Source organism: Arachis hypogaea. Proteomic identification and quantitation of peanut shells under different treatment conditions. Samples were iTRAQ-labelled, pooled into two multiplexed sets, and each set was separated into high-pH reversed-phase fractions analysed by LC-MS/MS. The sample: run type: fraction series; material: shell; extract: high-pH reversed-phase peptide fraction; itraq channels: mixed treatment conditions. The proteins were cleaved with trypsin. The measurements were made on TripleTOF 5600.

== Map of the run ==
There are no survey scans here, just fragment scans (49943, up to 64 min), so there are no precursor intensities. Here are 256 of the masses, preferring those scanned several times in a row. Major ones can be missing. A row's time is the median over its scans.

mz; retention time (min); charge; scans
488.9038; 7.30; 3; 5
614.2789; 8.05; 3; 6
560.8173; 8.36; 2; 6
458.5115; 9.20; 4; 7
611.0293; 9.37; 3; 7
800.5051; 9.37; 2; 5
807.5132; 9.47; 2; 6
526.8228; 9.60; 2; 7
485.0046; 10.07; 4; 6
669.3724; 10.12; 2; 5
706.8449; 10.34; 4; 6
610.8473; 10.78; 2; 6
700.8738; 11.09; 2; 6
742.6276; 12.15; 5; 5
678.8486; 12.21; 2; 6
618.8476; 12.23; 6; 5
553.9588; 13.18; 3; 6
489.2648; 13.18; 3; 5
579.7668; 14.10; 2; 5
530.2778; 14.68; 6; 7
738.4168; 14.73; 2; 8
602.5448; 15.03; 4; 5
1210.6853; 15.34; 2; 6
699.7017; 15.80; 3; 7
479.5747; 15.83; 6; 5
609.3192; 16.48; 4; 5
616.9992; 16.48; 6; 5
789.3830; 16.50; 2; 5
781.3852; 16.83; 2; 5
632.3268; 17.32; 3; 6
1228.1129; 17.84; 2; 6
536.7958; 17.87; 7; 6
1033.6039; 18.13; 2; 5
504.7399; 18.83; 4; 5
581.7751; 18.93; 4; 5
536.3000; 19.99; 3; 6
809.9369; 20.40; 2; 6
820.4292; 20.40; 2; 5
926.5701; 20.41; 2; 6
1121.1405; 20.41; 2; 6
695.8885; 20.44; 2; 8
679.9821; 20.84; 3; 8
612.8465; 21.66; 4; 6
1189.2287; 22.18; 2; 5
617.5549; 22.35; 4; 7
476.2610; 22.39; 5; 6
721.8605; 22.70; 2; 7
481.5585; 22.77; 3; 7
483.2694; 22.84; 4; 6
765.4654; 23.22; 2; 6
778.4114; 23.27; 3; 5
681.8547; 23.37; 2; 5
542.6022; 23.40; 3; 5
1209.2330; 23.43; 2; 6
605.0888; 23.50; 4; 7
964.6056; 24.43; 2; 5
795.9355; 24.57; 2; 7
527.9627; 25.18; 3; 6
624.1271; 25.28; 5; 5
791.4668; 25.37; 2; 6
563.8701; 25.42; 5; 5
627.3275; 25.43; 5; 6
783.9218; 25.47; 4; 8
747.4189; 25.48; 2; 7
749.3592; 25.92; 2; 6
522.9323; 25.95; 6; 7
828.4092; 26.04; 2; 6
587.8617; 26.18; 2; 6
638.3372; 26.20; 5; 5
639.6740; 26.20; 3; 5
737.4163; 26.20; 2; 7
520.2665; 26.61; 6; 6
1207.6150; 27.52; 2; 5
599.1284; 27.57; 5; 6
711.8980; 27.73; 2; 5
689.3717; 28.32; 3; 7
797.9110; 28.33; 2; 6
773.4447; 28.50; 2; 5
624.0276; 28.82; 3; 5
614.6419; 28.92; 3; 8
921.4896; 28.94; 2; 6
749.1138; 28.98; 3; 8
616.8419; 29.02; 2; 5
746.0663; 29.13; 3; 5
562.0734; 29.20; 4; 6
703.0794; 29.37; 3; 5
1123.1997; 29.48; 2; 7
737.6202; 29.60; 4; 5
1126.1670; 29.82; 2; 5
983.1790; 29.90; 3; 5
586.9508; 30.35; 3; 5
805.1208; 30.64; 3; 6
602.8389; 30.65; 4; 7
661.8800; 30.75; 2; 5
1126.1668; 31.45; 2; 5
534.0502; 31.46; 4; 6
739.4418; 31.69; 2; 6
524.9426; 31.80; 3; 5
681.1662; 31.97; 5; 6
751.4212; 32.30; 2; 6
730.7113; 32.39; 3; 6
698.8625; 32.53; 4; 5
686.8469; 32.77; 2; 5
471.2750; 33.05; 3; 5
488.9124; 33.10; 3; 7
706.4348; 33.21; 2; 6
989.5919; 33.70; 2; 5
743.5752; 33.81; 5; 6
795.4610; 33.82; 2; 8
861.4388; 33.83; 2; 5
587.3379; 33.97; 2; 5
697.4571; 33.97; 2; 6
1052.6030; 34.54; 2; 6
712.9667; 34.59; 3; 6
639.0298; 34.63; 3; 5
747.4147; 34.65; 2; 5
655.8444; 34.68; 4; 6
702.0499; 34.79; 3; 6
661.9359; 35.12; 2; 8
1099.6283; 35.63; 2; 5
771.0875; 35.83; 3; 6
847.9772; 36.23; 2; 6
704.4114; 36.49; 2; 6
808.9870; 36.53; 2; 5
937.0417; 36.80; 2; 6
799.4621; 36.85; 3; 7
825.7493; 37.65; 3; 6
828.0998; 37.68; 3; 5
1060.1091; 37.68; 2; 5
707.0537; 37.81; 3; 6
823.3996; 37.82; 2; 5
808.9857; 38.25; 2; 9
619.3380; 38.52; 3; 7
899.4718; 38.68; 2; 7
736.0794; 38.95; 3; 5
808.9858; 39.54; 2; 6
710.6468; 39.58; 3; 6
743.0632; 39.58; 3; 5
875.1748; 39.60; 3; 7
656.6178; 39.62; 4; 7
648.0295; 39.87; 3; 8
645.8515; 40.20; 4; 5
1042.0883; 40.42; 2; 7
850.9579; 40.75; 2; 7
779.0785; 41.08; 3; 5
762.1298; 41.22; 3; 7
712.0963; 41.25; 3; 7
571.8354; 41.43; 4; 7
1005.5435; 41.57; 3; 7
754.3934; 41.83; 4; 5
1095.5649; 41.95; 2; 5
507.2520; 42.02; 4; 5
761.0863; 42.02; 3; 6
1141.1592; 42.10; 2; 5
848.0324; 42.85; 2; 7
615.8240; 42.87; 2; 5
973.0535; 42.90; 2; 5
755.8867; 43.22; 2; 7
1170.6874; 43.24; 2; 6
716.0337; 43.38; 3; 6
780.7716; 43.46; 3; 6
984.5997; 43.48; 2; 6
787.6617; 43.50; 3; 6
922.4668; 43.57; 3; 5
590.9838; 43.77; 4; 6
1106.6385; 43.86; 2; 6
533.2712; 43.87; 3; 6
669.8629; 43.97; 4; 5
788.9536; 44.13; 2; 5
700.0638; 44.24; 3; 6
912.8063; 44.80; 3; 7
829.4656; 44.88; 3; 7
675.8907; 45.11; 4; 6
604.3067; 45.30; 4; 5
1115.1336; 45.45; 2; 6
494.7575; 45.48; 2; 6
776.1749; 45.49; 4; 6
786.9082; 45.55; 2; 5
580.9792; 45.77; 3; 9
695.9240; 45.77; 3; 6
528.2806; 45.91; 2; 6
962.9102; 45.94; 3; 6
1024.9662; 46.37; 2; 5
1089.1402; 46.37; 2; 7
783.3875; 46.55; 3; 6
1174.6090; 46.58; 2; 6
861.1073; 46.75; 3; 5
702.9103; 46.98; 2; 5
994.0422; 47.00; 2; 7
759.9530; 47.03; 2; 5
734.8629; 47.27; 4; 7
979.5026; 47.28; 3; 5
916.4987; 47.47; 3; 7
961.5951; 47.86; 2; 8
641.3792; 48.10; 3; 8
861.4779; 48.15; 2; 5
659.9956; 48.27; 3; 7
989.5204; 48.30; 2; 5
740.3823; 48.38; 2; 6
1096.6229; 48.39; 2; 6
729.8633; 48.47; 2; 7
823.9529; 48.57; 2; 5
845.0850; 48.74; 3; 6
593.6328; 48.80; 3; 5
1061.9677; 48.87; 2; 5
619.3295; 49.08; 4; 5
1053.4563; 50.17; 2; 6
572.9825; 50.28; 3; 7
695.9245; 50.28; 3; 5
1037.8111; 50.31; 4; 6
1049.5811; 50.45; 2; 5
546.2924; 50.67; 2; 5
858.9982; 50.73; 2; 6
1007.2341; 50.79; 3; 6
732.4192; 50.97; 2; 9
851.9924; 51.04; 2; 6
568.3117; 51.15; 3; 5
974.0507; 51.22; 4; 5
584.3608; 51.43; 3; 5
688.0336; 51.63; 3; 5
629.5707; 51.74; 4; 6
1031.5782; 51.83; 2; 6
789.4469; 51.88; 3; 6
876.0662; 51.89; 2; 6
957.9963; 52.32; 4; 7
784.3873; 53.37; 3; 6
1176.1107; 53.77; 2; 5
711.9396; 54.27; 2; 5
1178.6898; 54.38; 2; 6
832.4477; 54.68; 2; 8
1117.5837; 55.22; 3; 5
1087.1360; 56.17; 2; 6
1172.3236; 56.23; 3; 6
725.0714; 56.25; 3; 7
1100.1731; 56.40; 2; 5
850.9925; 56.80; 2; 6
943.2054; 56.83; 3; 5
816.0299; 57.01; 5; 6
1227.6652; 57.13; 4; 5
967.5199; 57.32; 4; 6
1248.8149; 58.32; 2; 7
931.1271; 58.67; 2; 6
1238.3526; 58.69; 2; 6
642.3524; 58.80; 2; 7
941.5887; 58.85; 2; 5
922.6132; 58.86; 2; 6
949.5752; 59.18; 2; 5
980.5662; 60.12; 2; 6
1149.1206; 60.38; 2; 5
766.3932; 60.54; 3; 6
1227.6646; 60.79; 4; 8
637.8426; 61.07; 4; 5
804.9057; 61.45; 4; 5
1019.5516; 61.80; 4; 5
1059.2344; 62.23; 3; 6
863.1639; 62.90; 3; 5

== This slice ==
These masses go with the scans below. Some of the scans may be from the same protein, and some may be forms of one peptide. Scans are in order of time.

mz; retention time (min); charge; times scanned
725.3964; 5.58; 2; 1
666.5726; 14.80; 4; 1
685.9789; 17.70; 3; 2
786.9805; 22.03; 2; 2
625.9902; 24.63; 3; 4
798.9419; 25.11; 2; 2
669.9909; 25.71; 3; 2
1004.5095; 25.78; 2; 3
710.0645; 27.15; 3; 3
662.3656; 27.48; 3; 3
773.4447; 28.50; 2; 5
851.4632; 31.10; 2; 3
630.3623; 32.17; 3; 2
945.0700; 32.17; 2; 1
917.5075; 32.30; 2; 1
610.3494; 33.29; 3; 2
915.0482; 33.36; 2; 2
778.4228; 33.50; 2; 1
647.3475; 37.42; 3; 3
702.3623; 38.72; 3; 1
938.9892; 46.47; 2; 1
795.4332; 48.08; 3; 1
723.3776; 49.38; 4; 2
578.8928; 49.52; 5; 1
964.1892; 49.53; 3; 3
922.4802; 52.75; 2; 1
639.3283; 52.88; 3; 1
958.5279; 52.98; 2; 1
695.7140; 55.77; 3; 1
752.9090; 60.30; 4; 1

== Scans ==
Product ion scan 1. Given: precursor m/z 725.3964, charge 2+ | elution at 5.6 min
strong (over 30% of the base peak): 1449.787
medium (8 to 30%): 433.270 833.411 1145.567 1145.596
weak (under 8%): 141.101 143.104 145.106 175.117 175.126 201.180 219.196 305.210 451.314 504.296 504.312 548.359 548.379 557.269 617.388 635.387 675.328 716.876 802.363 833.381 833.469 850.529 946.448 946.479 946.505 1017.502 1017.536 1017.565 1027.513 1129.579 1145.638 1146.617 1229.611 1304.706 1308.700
Possible sequences:
- [iTRAQ8plex]-QAIGTAAQTER	fair
From: Aquaporin (Ahy_B03g064147, A0A444ZYS4), if the peptide is right
Peak labels: y1 (175.12), y8 (833.41), y9 (946.51), y10 (1017.54), b1 (433.27), b2 (504.31), b3 (617.39), p-NH3++ (716.88), p (1449.79), whole tag (305.21)

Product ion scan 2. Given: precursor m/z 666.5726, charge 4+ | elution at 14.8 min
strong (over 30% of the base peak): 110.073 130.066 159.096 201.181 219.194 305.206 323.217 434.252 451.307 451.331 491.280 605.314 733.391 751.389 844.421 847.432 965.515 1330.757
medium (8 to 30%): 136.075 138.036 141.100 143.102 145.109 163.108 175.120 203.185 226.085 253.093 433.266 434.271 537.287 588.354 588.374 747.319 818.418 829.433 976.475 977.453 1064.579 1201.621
Possible sequences:
- [iTRAQ8plex]-EGNQNEWTQAHVFDDHK[iTRAQ8plex]	firm
From: Phosphatidate cytidylyltransferase (Ahy_A07g031246, A0A445C3C3)
Peak labels: y2 (588.37), y4 (818.42), y5 (965.52), y6 (1064.58), y7 (1201.62), y10++ (751.39), y11++ (844.42), b1 (434.25), b2 (491.28), b3 (605.31), b4 (733.39), b5 (847.43), b6 (976.48), H immonium (110.07)

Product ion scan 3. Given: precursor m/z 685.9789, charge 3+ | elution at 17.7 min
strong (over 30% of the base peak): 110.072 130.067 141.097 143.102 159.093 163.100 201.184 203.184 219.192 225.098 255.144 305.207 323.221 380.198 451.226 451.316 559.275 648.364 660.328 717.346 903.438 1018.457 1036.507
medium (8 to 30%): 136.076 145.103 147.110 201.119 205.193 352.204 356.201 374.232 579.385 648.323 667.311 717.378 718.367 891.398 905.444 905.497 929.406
Possible sequences:
- SHPGGPAASEFDWGTGETPR	good
From: MBD domain-containing protein (Ahy_B01g055378, A0A445AW10)
Peak labels: y5 (559.28), y6 (660.33), y7 (717.35), y8 (903.44), y9 (1018.46), b2 (225.10), b10 (891.40), y2-NH3 (255.14), internal PGGPAA (451.23), H immonium (110.07), W immonium (159.09)

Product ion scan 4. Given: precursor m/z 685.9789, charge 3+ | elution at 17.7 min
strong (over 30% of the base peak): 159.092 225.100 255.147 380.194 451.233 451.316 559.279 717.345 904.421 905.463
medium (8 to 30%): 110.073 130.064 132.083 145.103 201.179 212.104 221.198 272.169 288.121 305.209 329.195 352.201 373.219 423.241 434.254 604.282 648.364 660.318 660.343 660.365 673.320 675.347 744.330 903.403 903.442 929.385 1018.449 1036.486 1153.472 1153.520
Same precursor as scan 3 and at about the same time. The peaks in common include scan 3's b2, y5, y6, y7, y8 and y9.
Possible sequences:
- SHPGGPAASEFDWGTGETPR	good
From: MBD domain-containing protein (Ahy_B01g055378, A0A445AW10)
Peak labels: y2 (272.17), y3 (373.22), y5 (559.28), y6 (660.34), y7 (717.35), y8 (903.44), y9 (1018.45), b2 (225.10), b7 (604.28), b12 (1153.47), y2-NH3 (255.15), b9-H2O (744.33), internal PGG (212.10), internal PGGPA (380.19), H immonium (110.07), W immonium (159.09)

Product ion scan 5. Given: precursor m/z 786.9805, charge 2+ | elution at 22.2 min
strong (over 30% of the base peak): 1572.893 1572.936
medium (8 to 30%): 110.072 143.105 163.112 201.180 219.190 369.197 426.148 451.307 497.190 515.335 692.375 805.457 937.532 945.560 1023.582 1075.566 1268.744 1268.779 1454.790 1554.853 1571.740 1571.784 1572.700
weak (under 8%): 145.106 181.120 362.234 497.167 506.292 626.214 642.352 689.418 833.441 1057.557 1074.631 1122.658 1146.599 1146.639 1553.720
Possible sequences:
- [iTRAQ8plex]-GGSSVIAFVK[iTRAQ8plex]	good
From: Lactoylglutathione lyase (Ahy_A04g021207, A0A445DJL0)
Peak labels: b1 (362.23), b3 (506.29), b5 (692.38), b6 (805.46), b8 (1023.58), b9 (1122.66)

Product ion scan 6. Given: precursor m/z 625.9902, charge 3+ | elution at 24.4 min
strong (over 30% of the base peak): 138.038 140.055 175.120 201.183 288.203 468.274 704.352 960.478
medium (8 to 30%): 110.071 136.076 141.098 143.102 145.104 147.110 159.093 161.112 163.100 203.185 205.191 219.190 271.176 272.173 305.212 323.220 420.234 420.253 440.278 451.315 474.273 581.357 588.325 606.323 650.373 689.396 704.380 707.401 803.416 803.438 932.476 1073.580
Possible sequences:
- [Acetyl]-MSRSLEITILSAEDLR	tentative
From: C2 domain-containing protein (Ahy_B02g058050, A0A445ADR6), if the peptide is right
Peak labels: y1 (175.12), y2 (288.20), y7 (803.42), b8 (960.48), b9 (1073.58), y2-NH3 (271.18)

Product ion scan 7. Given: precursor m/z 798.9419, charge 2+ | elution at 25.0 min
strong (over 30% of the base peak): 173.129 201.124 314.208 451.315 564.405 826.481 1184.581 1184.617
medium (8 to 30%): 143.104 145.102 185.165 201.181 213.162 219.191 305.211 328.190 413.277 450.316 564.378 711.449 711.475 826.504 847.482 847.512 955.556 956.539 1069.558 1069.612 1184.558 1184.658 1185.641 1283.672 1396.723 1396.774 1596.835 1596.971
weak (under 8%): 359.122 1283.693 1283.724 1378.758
Possible sequences:
- TVLVDNEDFLK[iTRAQ8plex]	firm
From: Lactoylglutathione lyase (Ahy_A04g021207, A0A445DJL0)
Peak labels: y1 (451.32), y2 (564.41), y3 (711.48), y4 (826.50), y5 (955.56), y7 (1184.62), y8 (1283.67), y9 (1396.77), b2 (201.12), b3 (314.21), b4 (413.28), y9-H2O (1378.76), a2 (173.13), internal VL-CO (185.17), internal VL (213.16), internal LVD (328.19), internal DNE (359.12)

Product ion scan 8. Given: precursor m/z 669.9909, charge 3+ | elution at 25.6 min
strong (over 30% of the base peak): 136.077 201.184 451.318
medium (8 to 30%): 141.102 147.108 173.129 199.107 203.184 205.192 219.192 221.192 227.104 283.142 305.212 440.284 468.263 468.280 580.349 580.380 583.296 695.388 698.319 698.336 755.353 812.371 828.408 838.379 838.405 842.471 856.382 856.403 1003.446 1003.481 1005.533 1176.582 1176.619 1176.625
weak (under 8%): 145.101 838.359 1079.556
Possible sequences:
- [iTRAQ8plex]-YDDGTFYFDEK[iTRAQ8plex]	firm
From: Dolichyl-diphosphooligosaccharide--protein glycosyltransferase subunit 2 (Ahy_A06g027778, A0A445CPR3)
Peak labels: y1 (451.32), y3 (695.39), y4 (842.47), y5 (1005.53), b1 (468.28), b2 (583.30), b3 (698.34), b4 (755.35), b5 (856.40), b6 (1003.48), b5-H2O (838.38), a1 (440.28), a5 (828.41), Y immonium (136.08), whole tag (305.21)

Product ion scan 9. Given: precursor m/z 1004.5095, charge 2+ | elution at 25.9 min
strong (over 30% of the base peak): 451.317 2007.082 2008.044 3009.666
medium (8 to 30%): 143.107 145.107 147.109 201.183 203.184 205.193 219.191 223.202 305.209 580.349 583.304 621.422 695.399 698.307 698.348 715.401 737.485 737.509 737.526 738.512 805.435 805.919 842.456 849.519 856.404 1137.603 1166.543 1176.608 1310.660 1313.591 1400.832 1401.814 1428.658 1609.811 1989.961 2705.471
Same neutral mass as scan 8, at another charge and at about the same time. The peaks in common include scan 8's b2, b5, y1, y3 and y4.
Possible sequences:
- [iTRAQ8plex]-YDDGTFYFDEK[iTRAQ8plex]	firm
From: Dolichyl-diphosphooligosaccharide--protein glycosyltransferase subunit 2 (Ahy_A06g027778, A0A445CPR3)
Peak labels: y1 (451.32), y3 (695.40), y4 (842.46), y8 (1310.66), b2 (583.30), b5 (856.40), b7 (1166.54), b8 (1313.59)

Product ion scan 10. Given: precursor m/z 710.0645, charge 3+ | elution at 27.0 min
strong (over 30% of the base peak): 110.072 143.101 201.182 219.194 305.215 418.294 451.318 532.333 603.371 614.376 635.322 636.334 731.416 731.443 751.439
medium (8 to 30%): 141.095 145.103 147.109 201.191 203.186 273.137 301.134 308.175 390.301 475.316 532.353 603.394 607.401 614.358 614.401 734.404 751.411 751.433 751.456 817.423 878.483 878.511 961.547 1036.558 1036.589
Possible sequences:
- [iTRAQ8plex]-IGGAQFTLN[Deamidated]GIHYK[iTRAQ8plex]	good
From: Aldose 1-epimerase (Ahy_B10g105459, A0A444X861)
Peak labels: y1 (451.32), y2 (614.38), y3 (751.44), y6 (1036.56), b1 (418.29), b2 (475.32), b3 (532.33), b4 (603.37), b5 (731.44), b6 (878.51), y3-NH3 (734.40), b7-H2O (961.55), a1 (390.30), H immonium (110.07)

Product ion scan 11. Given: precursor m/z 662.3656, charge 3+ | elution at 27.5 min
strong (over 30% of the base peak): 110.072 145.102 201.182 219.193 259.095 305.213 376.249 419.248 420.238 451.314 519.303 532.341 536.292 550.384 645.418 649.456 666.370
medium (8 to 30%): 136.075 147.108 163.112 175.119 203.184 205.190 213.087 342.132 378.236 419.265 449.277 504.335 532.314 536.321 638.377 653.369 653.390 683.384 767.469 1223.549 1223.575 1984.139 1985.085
Possible sequences:
- [iTRAQ8plex]-DVFPN[Deamidated]ESEIVVK[iTRAQ8plex]	fair
- [iTRAQ8plex]-DVFPNESEIVVK[iTRAQ8plex] isolated at M+1	speculative
The 1 Da shift has two readings: isotope or deamidation.
From: Succinate--CoA ligase [ADP-forming] subunit beta, mitochondrial (Ahy_A02g009260, A0A445EGP6)
Peak labels (first sequence): y1 (451.31), y2 (550.38), y3 (649.46), b1 (420.24), b2 (519.30), b3 (666.37), b8 (1223.58), a3 (638.38), p (1985.09), whole tag (305.21)

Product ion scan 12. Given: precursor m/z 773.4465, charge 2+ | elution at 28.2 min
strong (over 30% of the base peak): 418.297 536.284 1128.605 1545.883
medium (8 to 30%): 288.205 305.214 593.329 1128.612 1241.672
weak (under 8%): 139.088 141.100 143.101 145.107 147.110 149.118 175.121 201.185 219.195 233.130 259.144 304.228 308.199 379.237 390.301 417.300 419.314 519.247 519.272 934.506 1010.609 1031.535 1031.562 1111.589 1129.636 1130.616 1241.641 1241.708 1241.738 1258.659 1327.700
Possible sequences:
- [iTRAQ8plex]-LPPLAVDPYTR	firm
From: Dolichyl-diphosphooligosaccharide--protein glycosyltransferase subunit 2 (Ahy_A06g027778, A0A445CPR3)
Peak labels: y1 (175.12), y4 (536.28), y8 (934.51), y9 (1031.56), y10 (1128.61), b1 (418.30), b7 (1010.61), y2-NH3 (259.14), y4-NH3 (519.25), y10-NH3 (1111.59), a1 (390.30), internal PPL (308.20), internal PPLA (379.24), internal PPLAVD (593.33), whole tag (305.21)

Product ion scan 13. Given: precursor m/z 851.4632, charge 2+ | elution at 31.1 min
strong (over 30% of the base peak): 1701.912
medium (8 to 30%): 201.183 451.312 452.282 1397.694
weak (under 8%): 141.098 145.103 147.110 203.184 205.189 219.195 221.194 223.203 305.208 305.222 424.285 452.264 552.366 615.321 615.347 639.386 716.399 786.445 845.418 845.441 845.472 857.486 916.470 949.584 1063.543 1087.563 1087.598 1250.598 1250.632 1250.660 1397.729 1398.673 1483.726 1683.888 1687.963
Possible sequences:
- [iTRAQ8plex]-FYTEAFGMK[iTRAQ8plex]	firm
From: Lactoylglutathione lyase (Ahy_A04g021207, A0A445DJL0)
Peak labels: y1 (451.31), y3 (639.39), y4 (786.45), y5 (857.49), y7 (1087.56), y8 (1250.63), b1 (452.28), b2 (615.35), b3 (716.40), b4 (845.44), b5 (916.47), b6 (1063.54), a1 (424.29), p (1701.91)

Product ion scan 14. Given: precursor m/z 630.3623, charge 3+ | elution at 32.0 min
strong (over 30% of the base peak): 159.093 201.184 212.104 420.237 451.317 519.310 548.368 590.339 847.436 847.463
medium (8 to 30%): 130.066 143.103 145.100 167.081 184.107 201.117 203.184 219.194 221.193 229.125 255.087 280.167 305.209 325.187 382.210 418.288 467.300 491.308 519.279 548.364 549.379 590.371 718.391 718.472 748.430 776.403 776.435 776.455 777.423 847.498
Possible sequences:
- [iTRAQ8plex]-DVAWAPNLGLPK[iTRAQ8plex]	firm
From: Phosphatidate cytidylyltransferase (Ahy_A07g031246, A0A445C3C3)
Peak labels: y1 (451.32), y2 (548.37), y4 (718.47), b1 (420.24), b2 (519.31), b3 (590.34), b4 (776.44), b5 (847.46), a2 (491.31), a4 (748.43), internal PN-CO (184.11), internal PN (212.10), internal PNL (325.19), internal PNLG (382.21), W immonium (159.09), whole tag (305.21)

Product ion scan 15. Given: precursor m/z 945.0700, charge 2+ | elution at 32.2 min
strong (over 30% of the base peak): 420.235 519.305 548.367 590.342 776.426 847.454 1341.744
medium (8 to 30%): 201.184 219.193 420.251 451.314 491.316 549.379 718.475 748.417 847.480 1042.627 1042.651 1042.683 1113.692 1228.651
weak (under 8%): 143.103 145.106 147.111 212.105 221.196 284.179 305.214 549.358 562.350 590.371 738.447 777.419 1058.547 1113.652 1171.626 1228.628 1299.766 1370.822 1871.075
Same neutral mass as scan 14, in a different charge state and at about the same time. Shared peaks include that scan's b1, b2, b3, b4, b5, y1, y2 and y4.
Possible sequences:
- [iTRAQ8plex]-DVAWAPNLGLPK[iTRAQ8plex]	firm
From: Phosphatidate cytidylyltransferase (Ahy_A07g031246, A0A445C3C3)
Peak labels: y1 (451.31), y2 (548.37), y4 (718.48), y7 (1042.65), y8 (1113.69), y9 (1299.77), y10 (1370.82), b1 (420.24), b2 (519.31), b3 (590.34), b4 (776.43), b5 (847.45), b7 (1058.55), b8 (1171.63), b9 (1228.65), b10 (1341.74), a2 (491.32), a3 (562.35), whole tag (305.21)

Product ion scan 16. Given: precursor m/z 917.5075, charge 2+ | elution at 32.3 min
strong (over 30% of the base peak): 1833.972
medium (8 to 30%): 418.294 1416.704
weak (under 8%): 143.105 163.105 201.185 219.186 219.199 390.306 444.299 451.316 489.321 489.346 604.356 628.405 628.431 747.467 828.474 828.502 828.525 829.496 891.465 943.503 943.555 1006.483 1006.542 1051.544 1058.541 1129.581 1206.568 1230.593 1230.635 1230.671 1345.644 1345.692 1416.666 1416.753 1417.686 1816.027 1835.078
Possible sequences:
- [iTRAQ8plex]-IADTADDAEALGVIR	firm
From: hydroxyacylglutathione hydrolase (Ahy_A08g039037, A0A445BVB3)
Peak labels: y4 (444.30), y6 (628.41), y8 (828.50), y9 (943.50), y10 (1058.54), y11 (1129.58), y12 (1230.64), y13 (1345.64), y14 (1416.70), b1 (418.29), b2 (489.32), b3 (604.36), b6 (891.47), b7 (1006.48), b9 (1206.57), a1 (390.31), p (1833.97)

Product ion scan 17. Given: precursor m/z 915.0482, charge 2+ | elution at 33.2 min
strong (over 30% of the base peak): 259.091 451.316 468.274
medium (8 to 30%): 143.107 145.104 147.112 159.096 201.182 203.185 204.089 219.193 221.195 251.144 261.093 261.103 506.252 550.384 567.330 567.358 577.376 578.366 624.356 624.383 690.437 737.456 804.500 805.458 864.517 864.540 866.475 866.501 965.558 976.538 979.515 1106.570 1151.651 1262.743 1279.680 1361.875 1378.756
Possible sequences:
- [iTRAQ8plex]-YVGIEVWQVK[iTRAQ8plex]	firm
From: Calreticulin (Ahy_B03g068215, A0A445A8Z7)
Peak labels: y1 (451.32), y2 (550.38), y4 (864.52), y8 (1262.74), b1 (468.27), b3 (624.36), b4 (737.46), b5 (866.50), b6 (965.56), b7 (1151.65), b8 (1279.68), b9 (1378.76)

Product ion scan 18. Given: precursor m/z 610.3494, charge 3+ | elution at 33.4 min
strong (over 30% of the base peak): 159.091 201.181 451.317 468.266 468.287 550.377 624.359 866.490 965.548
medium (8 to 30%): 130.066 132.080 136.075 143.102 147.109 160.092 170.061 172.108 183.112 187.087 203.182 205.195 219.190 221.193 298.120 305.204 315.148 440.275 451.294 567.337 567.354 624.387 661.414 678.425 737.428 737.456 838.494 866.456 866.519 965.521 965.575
Same neutral mass as scan 17, in a different charge state and at about the same time. Shared peaks include scan 17's b1, b3, b4, b5, b6, y1 and y2.
Possible sequences:
- [iTRAQ8plex]-YVGIEVWQVK[iTRAQ8plex]	firm
From: Calreticulin (Ahy_B03g068215, A0A445A8Z7)
Peak labels: y1 (451.32), y2 (550.38), y3 (678.43), b1 (468.27), b2 (567.34), b3 (624.36), b4 (737.46), b5 (866.49), b6 (965.55), y3-NH3 (661.41), a1 (440.28), a5 (838.49), Y immonium (136.08), W immonium (159.09)

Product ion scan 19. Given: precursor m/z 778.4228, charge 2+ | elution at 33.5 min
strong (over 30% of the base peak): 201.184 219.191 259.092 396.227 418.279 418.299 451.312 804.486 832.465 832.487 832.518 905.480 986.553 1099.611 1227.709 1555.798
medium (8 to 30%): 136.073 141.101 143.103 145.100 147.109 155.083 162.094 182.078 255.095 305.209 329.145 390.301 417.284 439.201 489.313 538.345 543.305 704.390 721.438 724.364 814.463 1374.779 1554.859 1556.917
Possible sequences:
- [iTRAQ8plex]-IATNQPGLQFY	firm
From: Aldose 1-epimerase (Ahy_B10g105459, A0A444X861)
Peak labels: y1 (182.08), y2 (329.15), y6 (724.36), b1 (418.30), b5 (832.49), b7 (986.55), b9 (1227.71), b10 (1374.78), y3-H2O (439.20), b5-H2O (814.46), a1 (390.30), a5 (804.49), internal QPGL (396.23), Y immonium (136.07)

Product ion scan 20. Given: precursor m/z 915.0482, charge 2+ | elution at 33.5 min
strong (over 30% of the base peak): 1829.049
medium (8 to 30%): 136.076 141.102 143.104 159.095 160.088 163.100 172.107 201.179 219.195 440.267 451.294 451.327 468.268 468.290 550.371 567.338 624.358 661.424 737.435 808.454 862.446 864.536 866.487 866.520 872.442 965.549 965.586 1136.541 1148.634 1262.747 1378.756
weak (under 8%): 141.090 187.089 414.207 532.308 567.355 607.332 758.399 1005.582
Same precursor as scan 17 and at about the same time. Recurring here: scan 17's b1, b3, b5, b6, b9, y2, y4 and y8.
Possible sequences:
- [iTRAQ8plex]-YVGIEVWQVK[iTRAQ8plex]	firm
From: Calreticulin (Ahy_B03g068215, A0A445A8Z7)
Peak labels: y2 (550.37), y4 (864.54), y8 (1262.75), b1 (468.27), b2 (567.34), b3 (624.36), b4 (737.44), b5 (866.49), b6 (965.55), b9 (1378.76), y3-NH3 (661.42), internal VWQ (414.21), Y immonium (136.08)

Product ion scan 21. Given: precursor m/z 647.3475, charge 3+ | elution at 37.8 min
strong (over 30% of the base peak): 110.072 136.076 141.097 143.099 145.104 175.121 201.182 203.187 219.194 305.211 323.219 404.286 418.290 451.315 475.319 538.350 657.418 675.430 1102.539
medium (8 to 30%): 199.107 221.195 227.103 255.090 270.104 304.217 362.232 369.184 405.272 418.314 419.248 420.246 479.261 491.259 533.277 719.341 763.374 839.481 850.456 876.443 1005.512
Possible sequences:
- [iTRAQ8plex]-LGISYPELTEMQVR	firm
From: Pyruvate, phosphate dikinase (Ahy_B01g055796, A0A445AX60)
Peak labels: y1 (175.12), y4 (533.28), y6 (763.37), y7 (876.44), y8 (1005.51), y9 (1102.54), b1 (418.29), b2 (475.32), b4 (675.43), b4-H2O (657.42), Y immonium (136.08), whole tag (305.21)

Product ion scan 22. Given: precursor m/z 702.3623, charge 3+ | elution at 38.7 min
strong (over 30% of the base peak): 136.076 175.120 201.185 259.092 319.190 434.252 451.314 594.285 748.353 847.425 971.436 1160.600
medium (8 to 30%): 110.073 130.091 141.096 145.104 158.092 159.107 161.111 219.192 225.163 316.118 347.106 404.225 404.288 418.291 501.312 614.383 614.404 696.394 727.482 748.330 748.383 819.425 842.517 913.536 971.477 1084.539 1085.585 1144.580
Possible sequences:
- [iTRAQ8plex]-QC[Carbamidomethyl]PGVVSC[Carbamidomethyl]ADILALAAR	good
From: Peroxidase (Ahy_B05g074252, A0A444YYD0)
Peak labels: y1 (175.12), y5 (501.31), y6 (614.40), y7 (727.48), y8 (842.52), y9 (913.54), y11 (1160.60), y1-NH3 (158.09)

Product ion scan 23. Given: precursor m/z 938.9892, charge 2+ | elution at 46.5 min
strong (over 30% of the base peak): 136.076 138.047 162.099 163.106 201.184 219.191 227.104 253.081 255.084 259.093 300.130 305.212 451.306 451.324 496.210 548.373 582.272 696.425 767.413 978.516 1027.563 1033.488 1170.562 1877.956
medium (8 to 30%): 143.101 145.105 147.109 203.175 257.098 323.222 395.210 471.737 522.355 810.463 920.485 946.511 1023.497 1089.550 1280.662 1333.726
Possible sequences: no reliable match

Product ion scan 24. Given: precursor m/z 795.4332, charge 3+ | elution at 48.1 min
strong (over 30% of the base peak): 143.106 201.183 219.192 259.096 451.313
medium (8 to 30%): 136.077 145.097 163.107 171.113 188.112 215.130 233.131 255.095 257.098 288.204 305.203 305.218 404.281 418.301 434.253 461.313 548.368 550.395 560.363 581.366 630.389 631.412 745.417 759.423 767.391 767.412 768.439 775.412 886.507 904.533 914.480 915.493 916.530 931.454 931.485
Possible sequences:
- [iTRAQ8plex]-LYGEFLINAQGEDVVSGIR	good
From: Pyruvate, phosphate dikinase (Ahy_B01g055796, A0A445AX60)
Peak labels: y2 (288.20), y6 (630.39), y7 (745.42), y9 (931.49), b1 (418.30), b2 (581.37), b4 (767.41), b5 (914.48), Y immonium (136.08)

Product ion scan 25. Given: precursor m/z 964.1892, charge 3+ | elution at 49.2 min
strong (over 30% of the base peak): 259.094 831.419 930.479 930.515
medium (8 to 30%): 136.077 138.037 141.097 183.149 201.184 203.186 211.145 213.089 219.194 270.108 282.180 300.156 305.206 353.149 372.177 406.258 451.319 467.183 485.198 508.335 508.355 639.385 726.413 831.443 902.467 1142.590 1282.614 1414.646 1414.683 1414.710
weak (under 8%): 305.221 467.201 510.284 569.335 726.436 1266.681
Possible sequences:
- [iTRAQ8plex]-TYFDVPDGTNPIALDLQSMGK[iTRAQ8plex]	firm
From: Beta-galactosidase (Ahy_B03g068786, A0A445AAT1)
Peak labels: y1 (451.32), y2 (508.34), y3 (639.39), y4 (726.41), y9 (1266.68), b1 (406.26), b2 (569.34), b4 (831.42), b5 (930.48), b10 (1414.68), b9-H2O (1282.61), internal PI-CO (183.15), internal PI (211.15), internal PD (213.09), internal PDG (270.11), internal PIA (282.18), internal ALD (300.16), internal PDGTN (485.20), Y immonium (136.08)

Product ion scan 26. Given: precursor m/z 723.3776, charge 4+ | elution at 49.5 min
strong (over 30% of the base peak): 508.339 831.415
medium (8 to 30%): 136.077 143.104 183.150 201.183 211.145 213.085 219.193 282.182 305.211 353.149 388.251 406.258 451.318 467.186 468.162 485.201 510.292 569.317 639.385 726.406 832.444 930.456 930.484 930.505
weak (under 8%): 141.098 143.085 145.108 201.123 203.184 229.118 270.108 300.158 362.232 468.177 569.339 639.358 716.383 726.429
The same neutral mass as scan 25, at another charge and at about the same time. Shared peaks include that scan's b1, b4, b5, y1, y2, y3 and y4.
Possible sequences:
- [iTRAQ8plex]-TYFDVPDGTNPIALDLQSMGK[iTRAQ8plex]	good
From: Beta-galactosidase (Ahy_B03g068786, A0A445AAT1)
Peak labels: y1 (451.32), y2 (508.34), y3 (639.39), y4 (726.41), b1 (406.26), b2 (569.32), b3 (716.38), b4 (831.42), b5 (930.48), internal LD-CO (201.12), internal PD (213.09), internal LD (229.12), internal PDG (270.11), internal PIA (282.18), internal PIALD (510.29), Y immonium (136.08), whole tag (305.21)

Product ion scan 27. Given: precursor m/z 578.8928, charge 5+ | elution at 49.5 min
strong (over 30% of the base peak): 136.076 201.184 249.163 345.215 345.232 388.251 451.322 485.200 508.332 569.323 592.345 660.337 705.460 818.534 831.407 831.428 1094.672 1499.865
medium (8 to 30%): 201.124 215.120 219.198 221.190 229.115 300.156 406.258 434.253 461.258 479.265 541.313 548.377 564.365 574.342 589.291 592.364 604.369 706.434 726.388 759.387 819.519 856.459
Same neutral mass as scan 26, in a different charge state and at about the same time. The peaks in common include scan 26's b1, b2, b4, y1 and y2.
Possible sequences:
- [iTRAQ8plex]-TYFDVPDGTNPIALDLQSMGK[iTRAQ8plex]	good
From: Beta-galactosidase (Ahy_B03g068786, A0A445AAT1)
Peak labels: y1 (451.32), y2 (508.33), b1 (406.26), b2 (569.32), b4 (831.43), internal ALD (300.16), internal PDGTN (485.20), Y immonium (136.08)

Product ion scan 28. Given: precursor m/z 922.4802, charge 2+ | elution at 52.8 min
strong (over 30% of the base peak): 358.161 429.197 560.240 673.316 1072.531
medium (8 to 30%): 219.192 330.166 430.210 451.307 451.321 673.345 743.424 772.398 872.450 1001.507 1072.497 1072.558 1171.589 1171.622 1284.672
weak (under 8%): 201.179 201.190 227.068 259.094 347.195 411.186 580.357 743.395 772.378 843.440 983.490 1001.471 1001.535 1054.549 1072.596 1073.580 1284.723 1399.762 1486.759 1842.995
Possible sequences:
- [Acetyl]-SDIAMLVAEEYEK[iTRAQ8plex]	firm
From: Uncharacterized protein (Ahy_A03g011923, A0A445DS49)
Peak labels: y1 (451.32), y2 (580.36), y3 (743.42), y4 (872.45), y5 (1001.51), y6 (1072.56), y7 (1171.62), y8 (1284.72), y10 (1486.76), b3 (358.16), b4 (429.20), b5 (560.24), b6 (673.32), b7 (772.40), b8 (843.44), y5-H2O (983.49), y6-H2O (1054.55), b2-H2O (227.07), b4-H2O (411.19), a3 (330.17), internal EE (259.09)

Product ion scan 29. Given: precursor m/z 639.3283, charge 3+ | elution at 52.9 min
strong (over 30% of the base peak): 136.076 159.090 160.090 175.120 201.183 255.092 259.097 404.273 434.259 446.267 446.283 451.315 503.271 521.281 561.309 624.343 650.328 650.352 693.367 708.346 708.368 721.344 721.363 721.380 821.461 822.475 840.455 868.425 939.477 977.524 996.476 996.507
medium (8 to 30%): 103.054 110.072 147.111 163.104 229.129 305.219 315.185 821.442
Possible sequences:
- [iTRAQ8plex]-ESEAFAGVLFDSLAR	firm
From: Uncharacterized protein (Ahy_A08g041038, A0A445C1E8)
Peak labels: y1 (175.12), y4 (446.27), y5 (561.31), y6 (708.37), y7 (821.46), y9 (977.52), b1 (434.26), b2 (521.28), b3 (650.33), b4 (721.36), b5 (868.43), b6 (939.48), b7 (996.51), y2-NH3 (229.13), b2-H2O (503.27), a4 (693.37)

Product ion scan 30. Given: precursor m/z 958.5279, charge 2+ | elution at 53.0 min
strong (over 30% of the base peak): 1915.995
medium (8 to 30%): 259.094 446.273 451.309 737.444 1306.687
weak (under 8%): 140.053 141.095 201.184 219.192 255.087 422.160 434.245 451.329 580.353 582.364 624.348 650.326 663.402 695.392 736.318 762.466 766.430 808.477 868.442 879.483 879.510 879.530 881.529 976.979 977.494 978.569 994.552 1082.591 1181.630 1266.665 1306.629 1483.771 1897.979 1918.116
The same neutral mass as scan 29, in a different charge state and at about the same time. Recurring here: that scan's b3, b5 and y4.
Possible sequences:
- [iTRAQ8plex]-ESEAFAGVLFDSLAR	tentative
From: Uncharacterized protein (Ahy_A08g041038, A0A445C1E8), if the peptide is right
Peak labels: y4 (446.27), y12 (1266.67), b3 (650.33), b5 (868.44), p (1916.00)

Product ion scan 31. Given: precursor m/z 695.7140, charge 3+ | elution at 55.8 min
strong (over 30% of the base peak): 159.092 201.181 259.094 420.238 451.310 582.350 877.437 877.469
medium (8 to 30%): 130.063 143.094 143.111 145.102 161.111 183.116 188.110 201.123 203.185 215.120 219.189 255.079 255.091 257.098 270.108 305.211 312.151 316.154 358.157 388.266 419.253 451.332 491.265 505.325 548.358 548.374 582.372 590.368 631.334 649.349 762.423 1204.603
Possible sequences:
- [iTRAQ8plex]-DAASLDLVDWLMK[iTRAQ8plex]	good
From: Exostosin GT47 domain-containing protein (Ahy_B06g081864, A0A444YM52)
Peak labels: y1 (451.31), y2 (582.35), b1 (420.24), b2 (491.27), b4 (649.35), b5 (762.42), b6 (877.47), b4-H2O (631.33), W immonium (159.09), whole tag (305.21)

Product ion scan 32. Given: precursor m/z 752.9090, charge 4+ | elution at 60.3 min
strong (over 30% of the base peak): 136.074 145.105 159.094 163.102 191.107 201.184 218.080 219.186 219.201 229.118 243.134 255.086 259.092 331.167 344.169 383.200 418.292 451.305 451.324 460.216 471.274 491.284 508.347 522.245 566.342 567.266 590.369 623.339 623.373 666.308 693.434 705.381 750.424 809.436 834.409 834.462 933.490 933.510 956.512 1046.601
Possible sequences:
- [iTRAQ8plex]-WVDEVIPDAPWVITQEFIDK[iTRAQ8plex]	good
From: choline-phosphate cytidylyltransferase (Ahy_A04g020628, A0A445DID6)
Peak labels: y1 (451.32), y2 (566.34), y13++ (933.51), b1 (491.28), b2 (590.37), b3 (705.38), b5 (933.49), b6 (1046.60), W immonium (159.09)

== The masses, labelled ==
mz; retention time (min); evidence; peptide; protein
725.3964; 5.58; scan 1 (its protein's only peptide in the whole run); [iTRAQ8plex]-QAIGTAAQTER (uncertain); Aquaporin (A0A444ZYS4), if the peptide is right (rests on one peptide)
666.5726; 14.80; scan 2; [iTRAQ8plex]-EGNQNEWTQAHVFDDHK[iTRAQ8plex]; Phosphatidate cytidylyltransferase (A0A445C3C3)
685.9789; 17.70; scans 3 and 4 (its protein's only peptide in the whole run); SHPGGPAASEFDWGTGETPR; MBD domain-containing protein (A0A445AW10) (rests on one peptide)
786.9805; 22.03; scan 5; [iTRAQ8plex]-GGSSVIAFVK[iTRAQ8plex]; Lactoylglutathione lyase (A0A445DJL0)
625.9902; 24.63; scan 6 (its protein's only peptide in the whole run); [Acetyl]-MSRSLEITILSAEDLR (only a guess); C2 domain-containing protein (A0A445ADR6), if the peptide is right (rests on one peptide)
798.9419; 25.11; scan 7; TVLVDNEDFLK[iTRAQ8plex]; Lactoylglutathione lyase (A0A445DJL0)
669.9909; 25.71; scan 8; [iTRAQ8plex]-YDDGTFYFDEK[iTRAQ8plex]; Dolichyl-diphosphooligosaccharide--protein glycosyltransferase subunit 2 (A0A445CPR3)
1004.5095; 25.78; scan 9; [iTRAQ8plex]-YDDGTFYFDEK[iTRAQ8plex]; Dolichyl-diphosphooligosaccharide--protein glycosyltransferase subunit 2 (A0A445CPR3)
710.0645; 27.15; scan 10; [iTRAQ8plex]-IGGAQFTLN[Deamidated]GIHYK[iTRAQ8plex]; Aldose 1-epimerase (A0A444X861)
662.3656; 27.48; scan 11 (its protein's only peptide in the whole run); [iTRAQ8plex]-DVFPN[Deamidated]ESEIVVK[iTRAQ8plex] (uncertain); Succinate--CoA ligase [ADP-forming] subunit beta, mitochondrial (A0A445EGP6) (rests on one peptide)
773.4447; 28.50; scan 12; [iTRAQ8plex]-LPPLAVDPYTR; Dolichyl-diphosphooligosaccharide--protein glycosyltransferase subunit 2 (A0A445CPR3)
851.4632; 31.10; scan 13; [iTRAQ8plex]-FYTEAFGMK[iTRAQ8plex]; Lactoylglutathione lyase (A0A445DJL0)
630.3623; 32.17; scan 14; [iTRAQ8plex]-DVAWAPNLGLPK[iTRAQ8plex]; Phosphatidate cytidylyltransferase (A0A445C3C3)
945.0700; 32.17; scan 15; [iTRAQ8plex]-DVAWAPNLGLPK[iTRAQ8plex]; Phosphatidate cytidylyltransferase (A0A445C3C3)
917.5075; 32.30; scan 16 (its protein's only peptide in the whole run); [iTRAQ8plex]-IADTADDAEALGVIR; hydroxyacylglutathione hydrolase (A0A445BVB3) (rests on one peptide)
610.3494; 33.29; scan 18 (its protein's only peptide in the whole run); [iTRAQ8plex]-YVGIEVWQVK[iTRAQ8plex]; Calreticulin (A0A445A8Z7) (rests on one peptide)
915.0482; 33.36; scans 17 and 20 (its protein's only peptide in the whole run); [iTRAQ8plex]-YVGIEVWQVK[iTRAQ8plex]; Calreticulin (A0A445A8Z7) (rests on one peptide)
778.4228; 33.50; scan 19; [iTRAQ8plex]-IATNQPGLQFY; Aldose 1-epimerase (A0A444X861)
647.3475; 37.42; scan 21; [iTRAQ8plex]-LGISYPELTEMQVR; Pyruvate, phosphate dikinase (A0A445AX60)
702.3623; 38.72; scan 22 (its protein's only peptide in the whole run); [iTRAQ8plex]-QC[Carbamidomethyl]PGVVSC[Carbamidomethyl]ADILALAAR; Peroxidase (A0A444YYD0) (rests on one peptide)
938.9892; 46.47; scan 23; unknown; -
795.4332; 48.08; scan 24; [iTRAQ8plex]-LYGEFLINAQGEDVVSGIR; Pyruvate, phosphate dikinase (A0A445AX60)
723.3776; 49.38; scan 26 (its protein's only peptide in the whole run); [iTRAQ8plex]-TYFDVPDGTNPIALDLQSMGK[iTRAQ8plex]; Beta-galactosidase (A0A445AAT1) (rests on one peptide)
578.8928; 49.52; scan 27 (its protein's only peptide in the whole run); [iTRAQ8plex]-TYFDVPDGTNPIALDLQSMGK[iTRAQ8plex]; Beta-galactosidase (A0A445AAT1) (rests on one peptide)
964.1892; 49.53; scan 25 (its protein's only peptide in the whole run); [iTRAQ8plex]-TYFDVPDGTNPIALDLQSMGK[iTRAQ8plex]; Beta-galactosidase (A0A445AAT1) (rests on one peptide)
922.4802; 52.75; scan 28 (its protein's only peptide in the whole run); [Acetyl]-SDIAMLVAEEYEK[iTRAQ8plex]; Uncharacterized protein (A0A445DS49) (rests on one peptide)
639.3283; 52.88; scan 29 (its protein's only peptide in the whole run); [iTRAQ8plex]-ESEAFAGVLFDSLAR; Uncharacterized protein (A0A445C1E8) (rests on one peptide)
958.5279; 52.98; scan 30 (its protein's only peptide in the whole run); [iTRAQ8plex]-ESEAFAGVLFDSLAR (uncertain); Uncharacterized protein (A0A445C1E8), if the peptide is right (rests on one peptide)
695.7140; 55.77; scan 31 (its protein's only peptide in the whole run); [iTRAQ8plex]-DAASLDLVDWLMK[iTRAQ8plex]; Exostosin GT47 domain-containing protein (A0A444YM52) (rests on one peptide)
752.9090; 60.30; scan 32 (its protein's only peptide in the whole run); [iTRAQ8plex]-WVDEVIPDAPWVITQEFIDK[iTRAQ8plex]; choline-phosphate cytidylyltransferase (A0A445DID6) (rests on one peptide)

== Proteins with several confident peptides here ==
- Scans 2, 14 and 15: 2 peptides of Phosphatidate cytidylyltransferase (Ahy_A07g031246, A0A445C3C3). These scans cover residues 453-469 and 581-592 of its 678 residues.
- Scans 5, 7 and 13: 3 peptides of Lactoylglutathione lyase (Ahy_A04g021207, A0A445DJL0). These scans cover residues 38-46, 124-133 and 274-284 of its 287 residues.
- Scans 8, 9 and 12: 2 peptides of Dolichyl-diphosphooligosaccharide--protein glycosyltransferase subunit 2 (Ahy_A06g027778, A0A445CPR3). These scans cover residues 231-241 and 581-591 of its 710 residues.
- Scans 10 and 19: 2 peptides of Aldose 1-epimerase (Ahy_B10g105459, A0A444X861). These scans cover residues 95-108 and 295-305 of its 797 residues.
- Scans 21 and 24: 2 peptides of Pyruvate, phosphate dikinase (Ahy_B01g055796, A0A445AX60). These scans cover residues 300-318 and 704-717 of its 901 residues.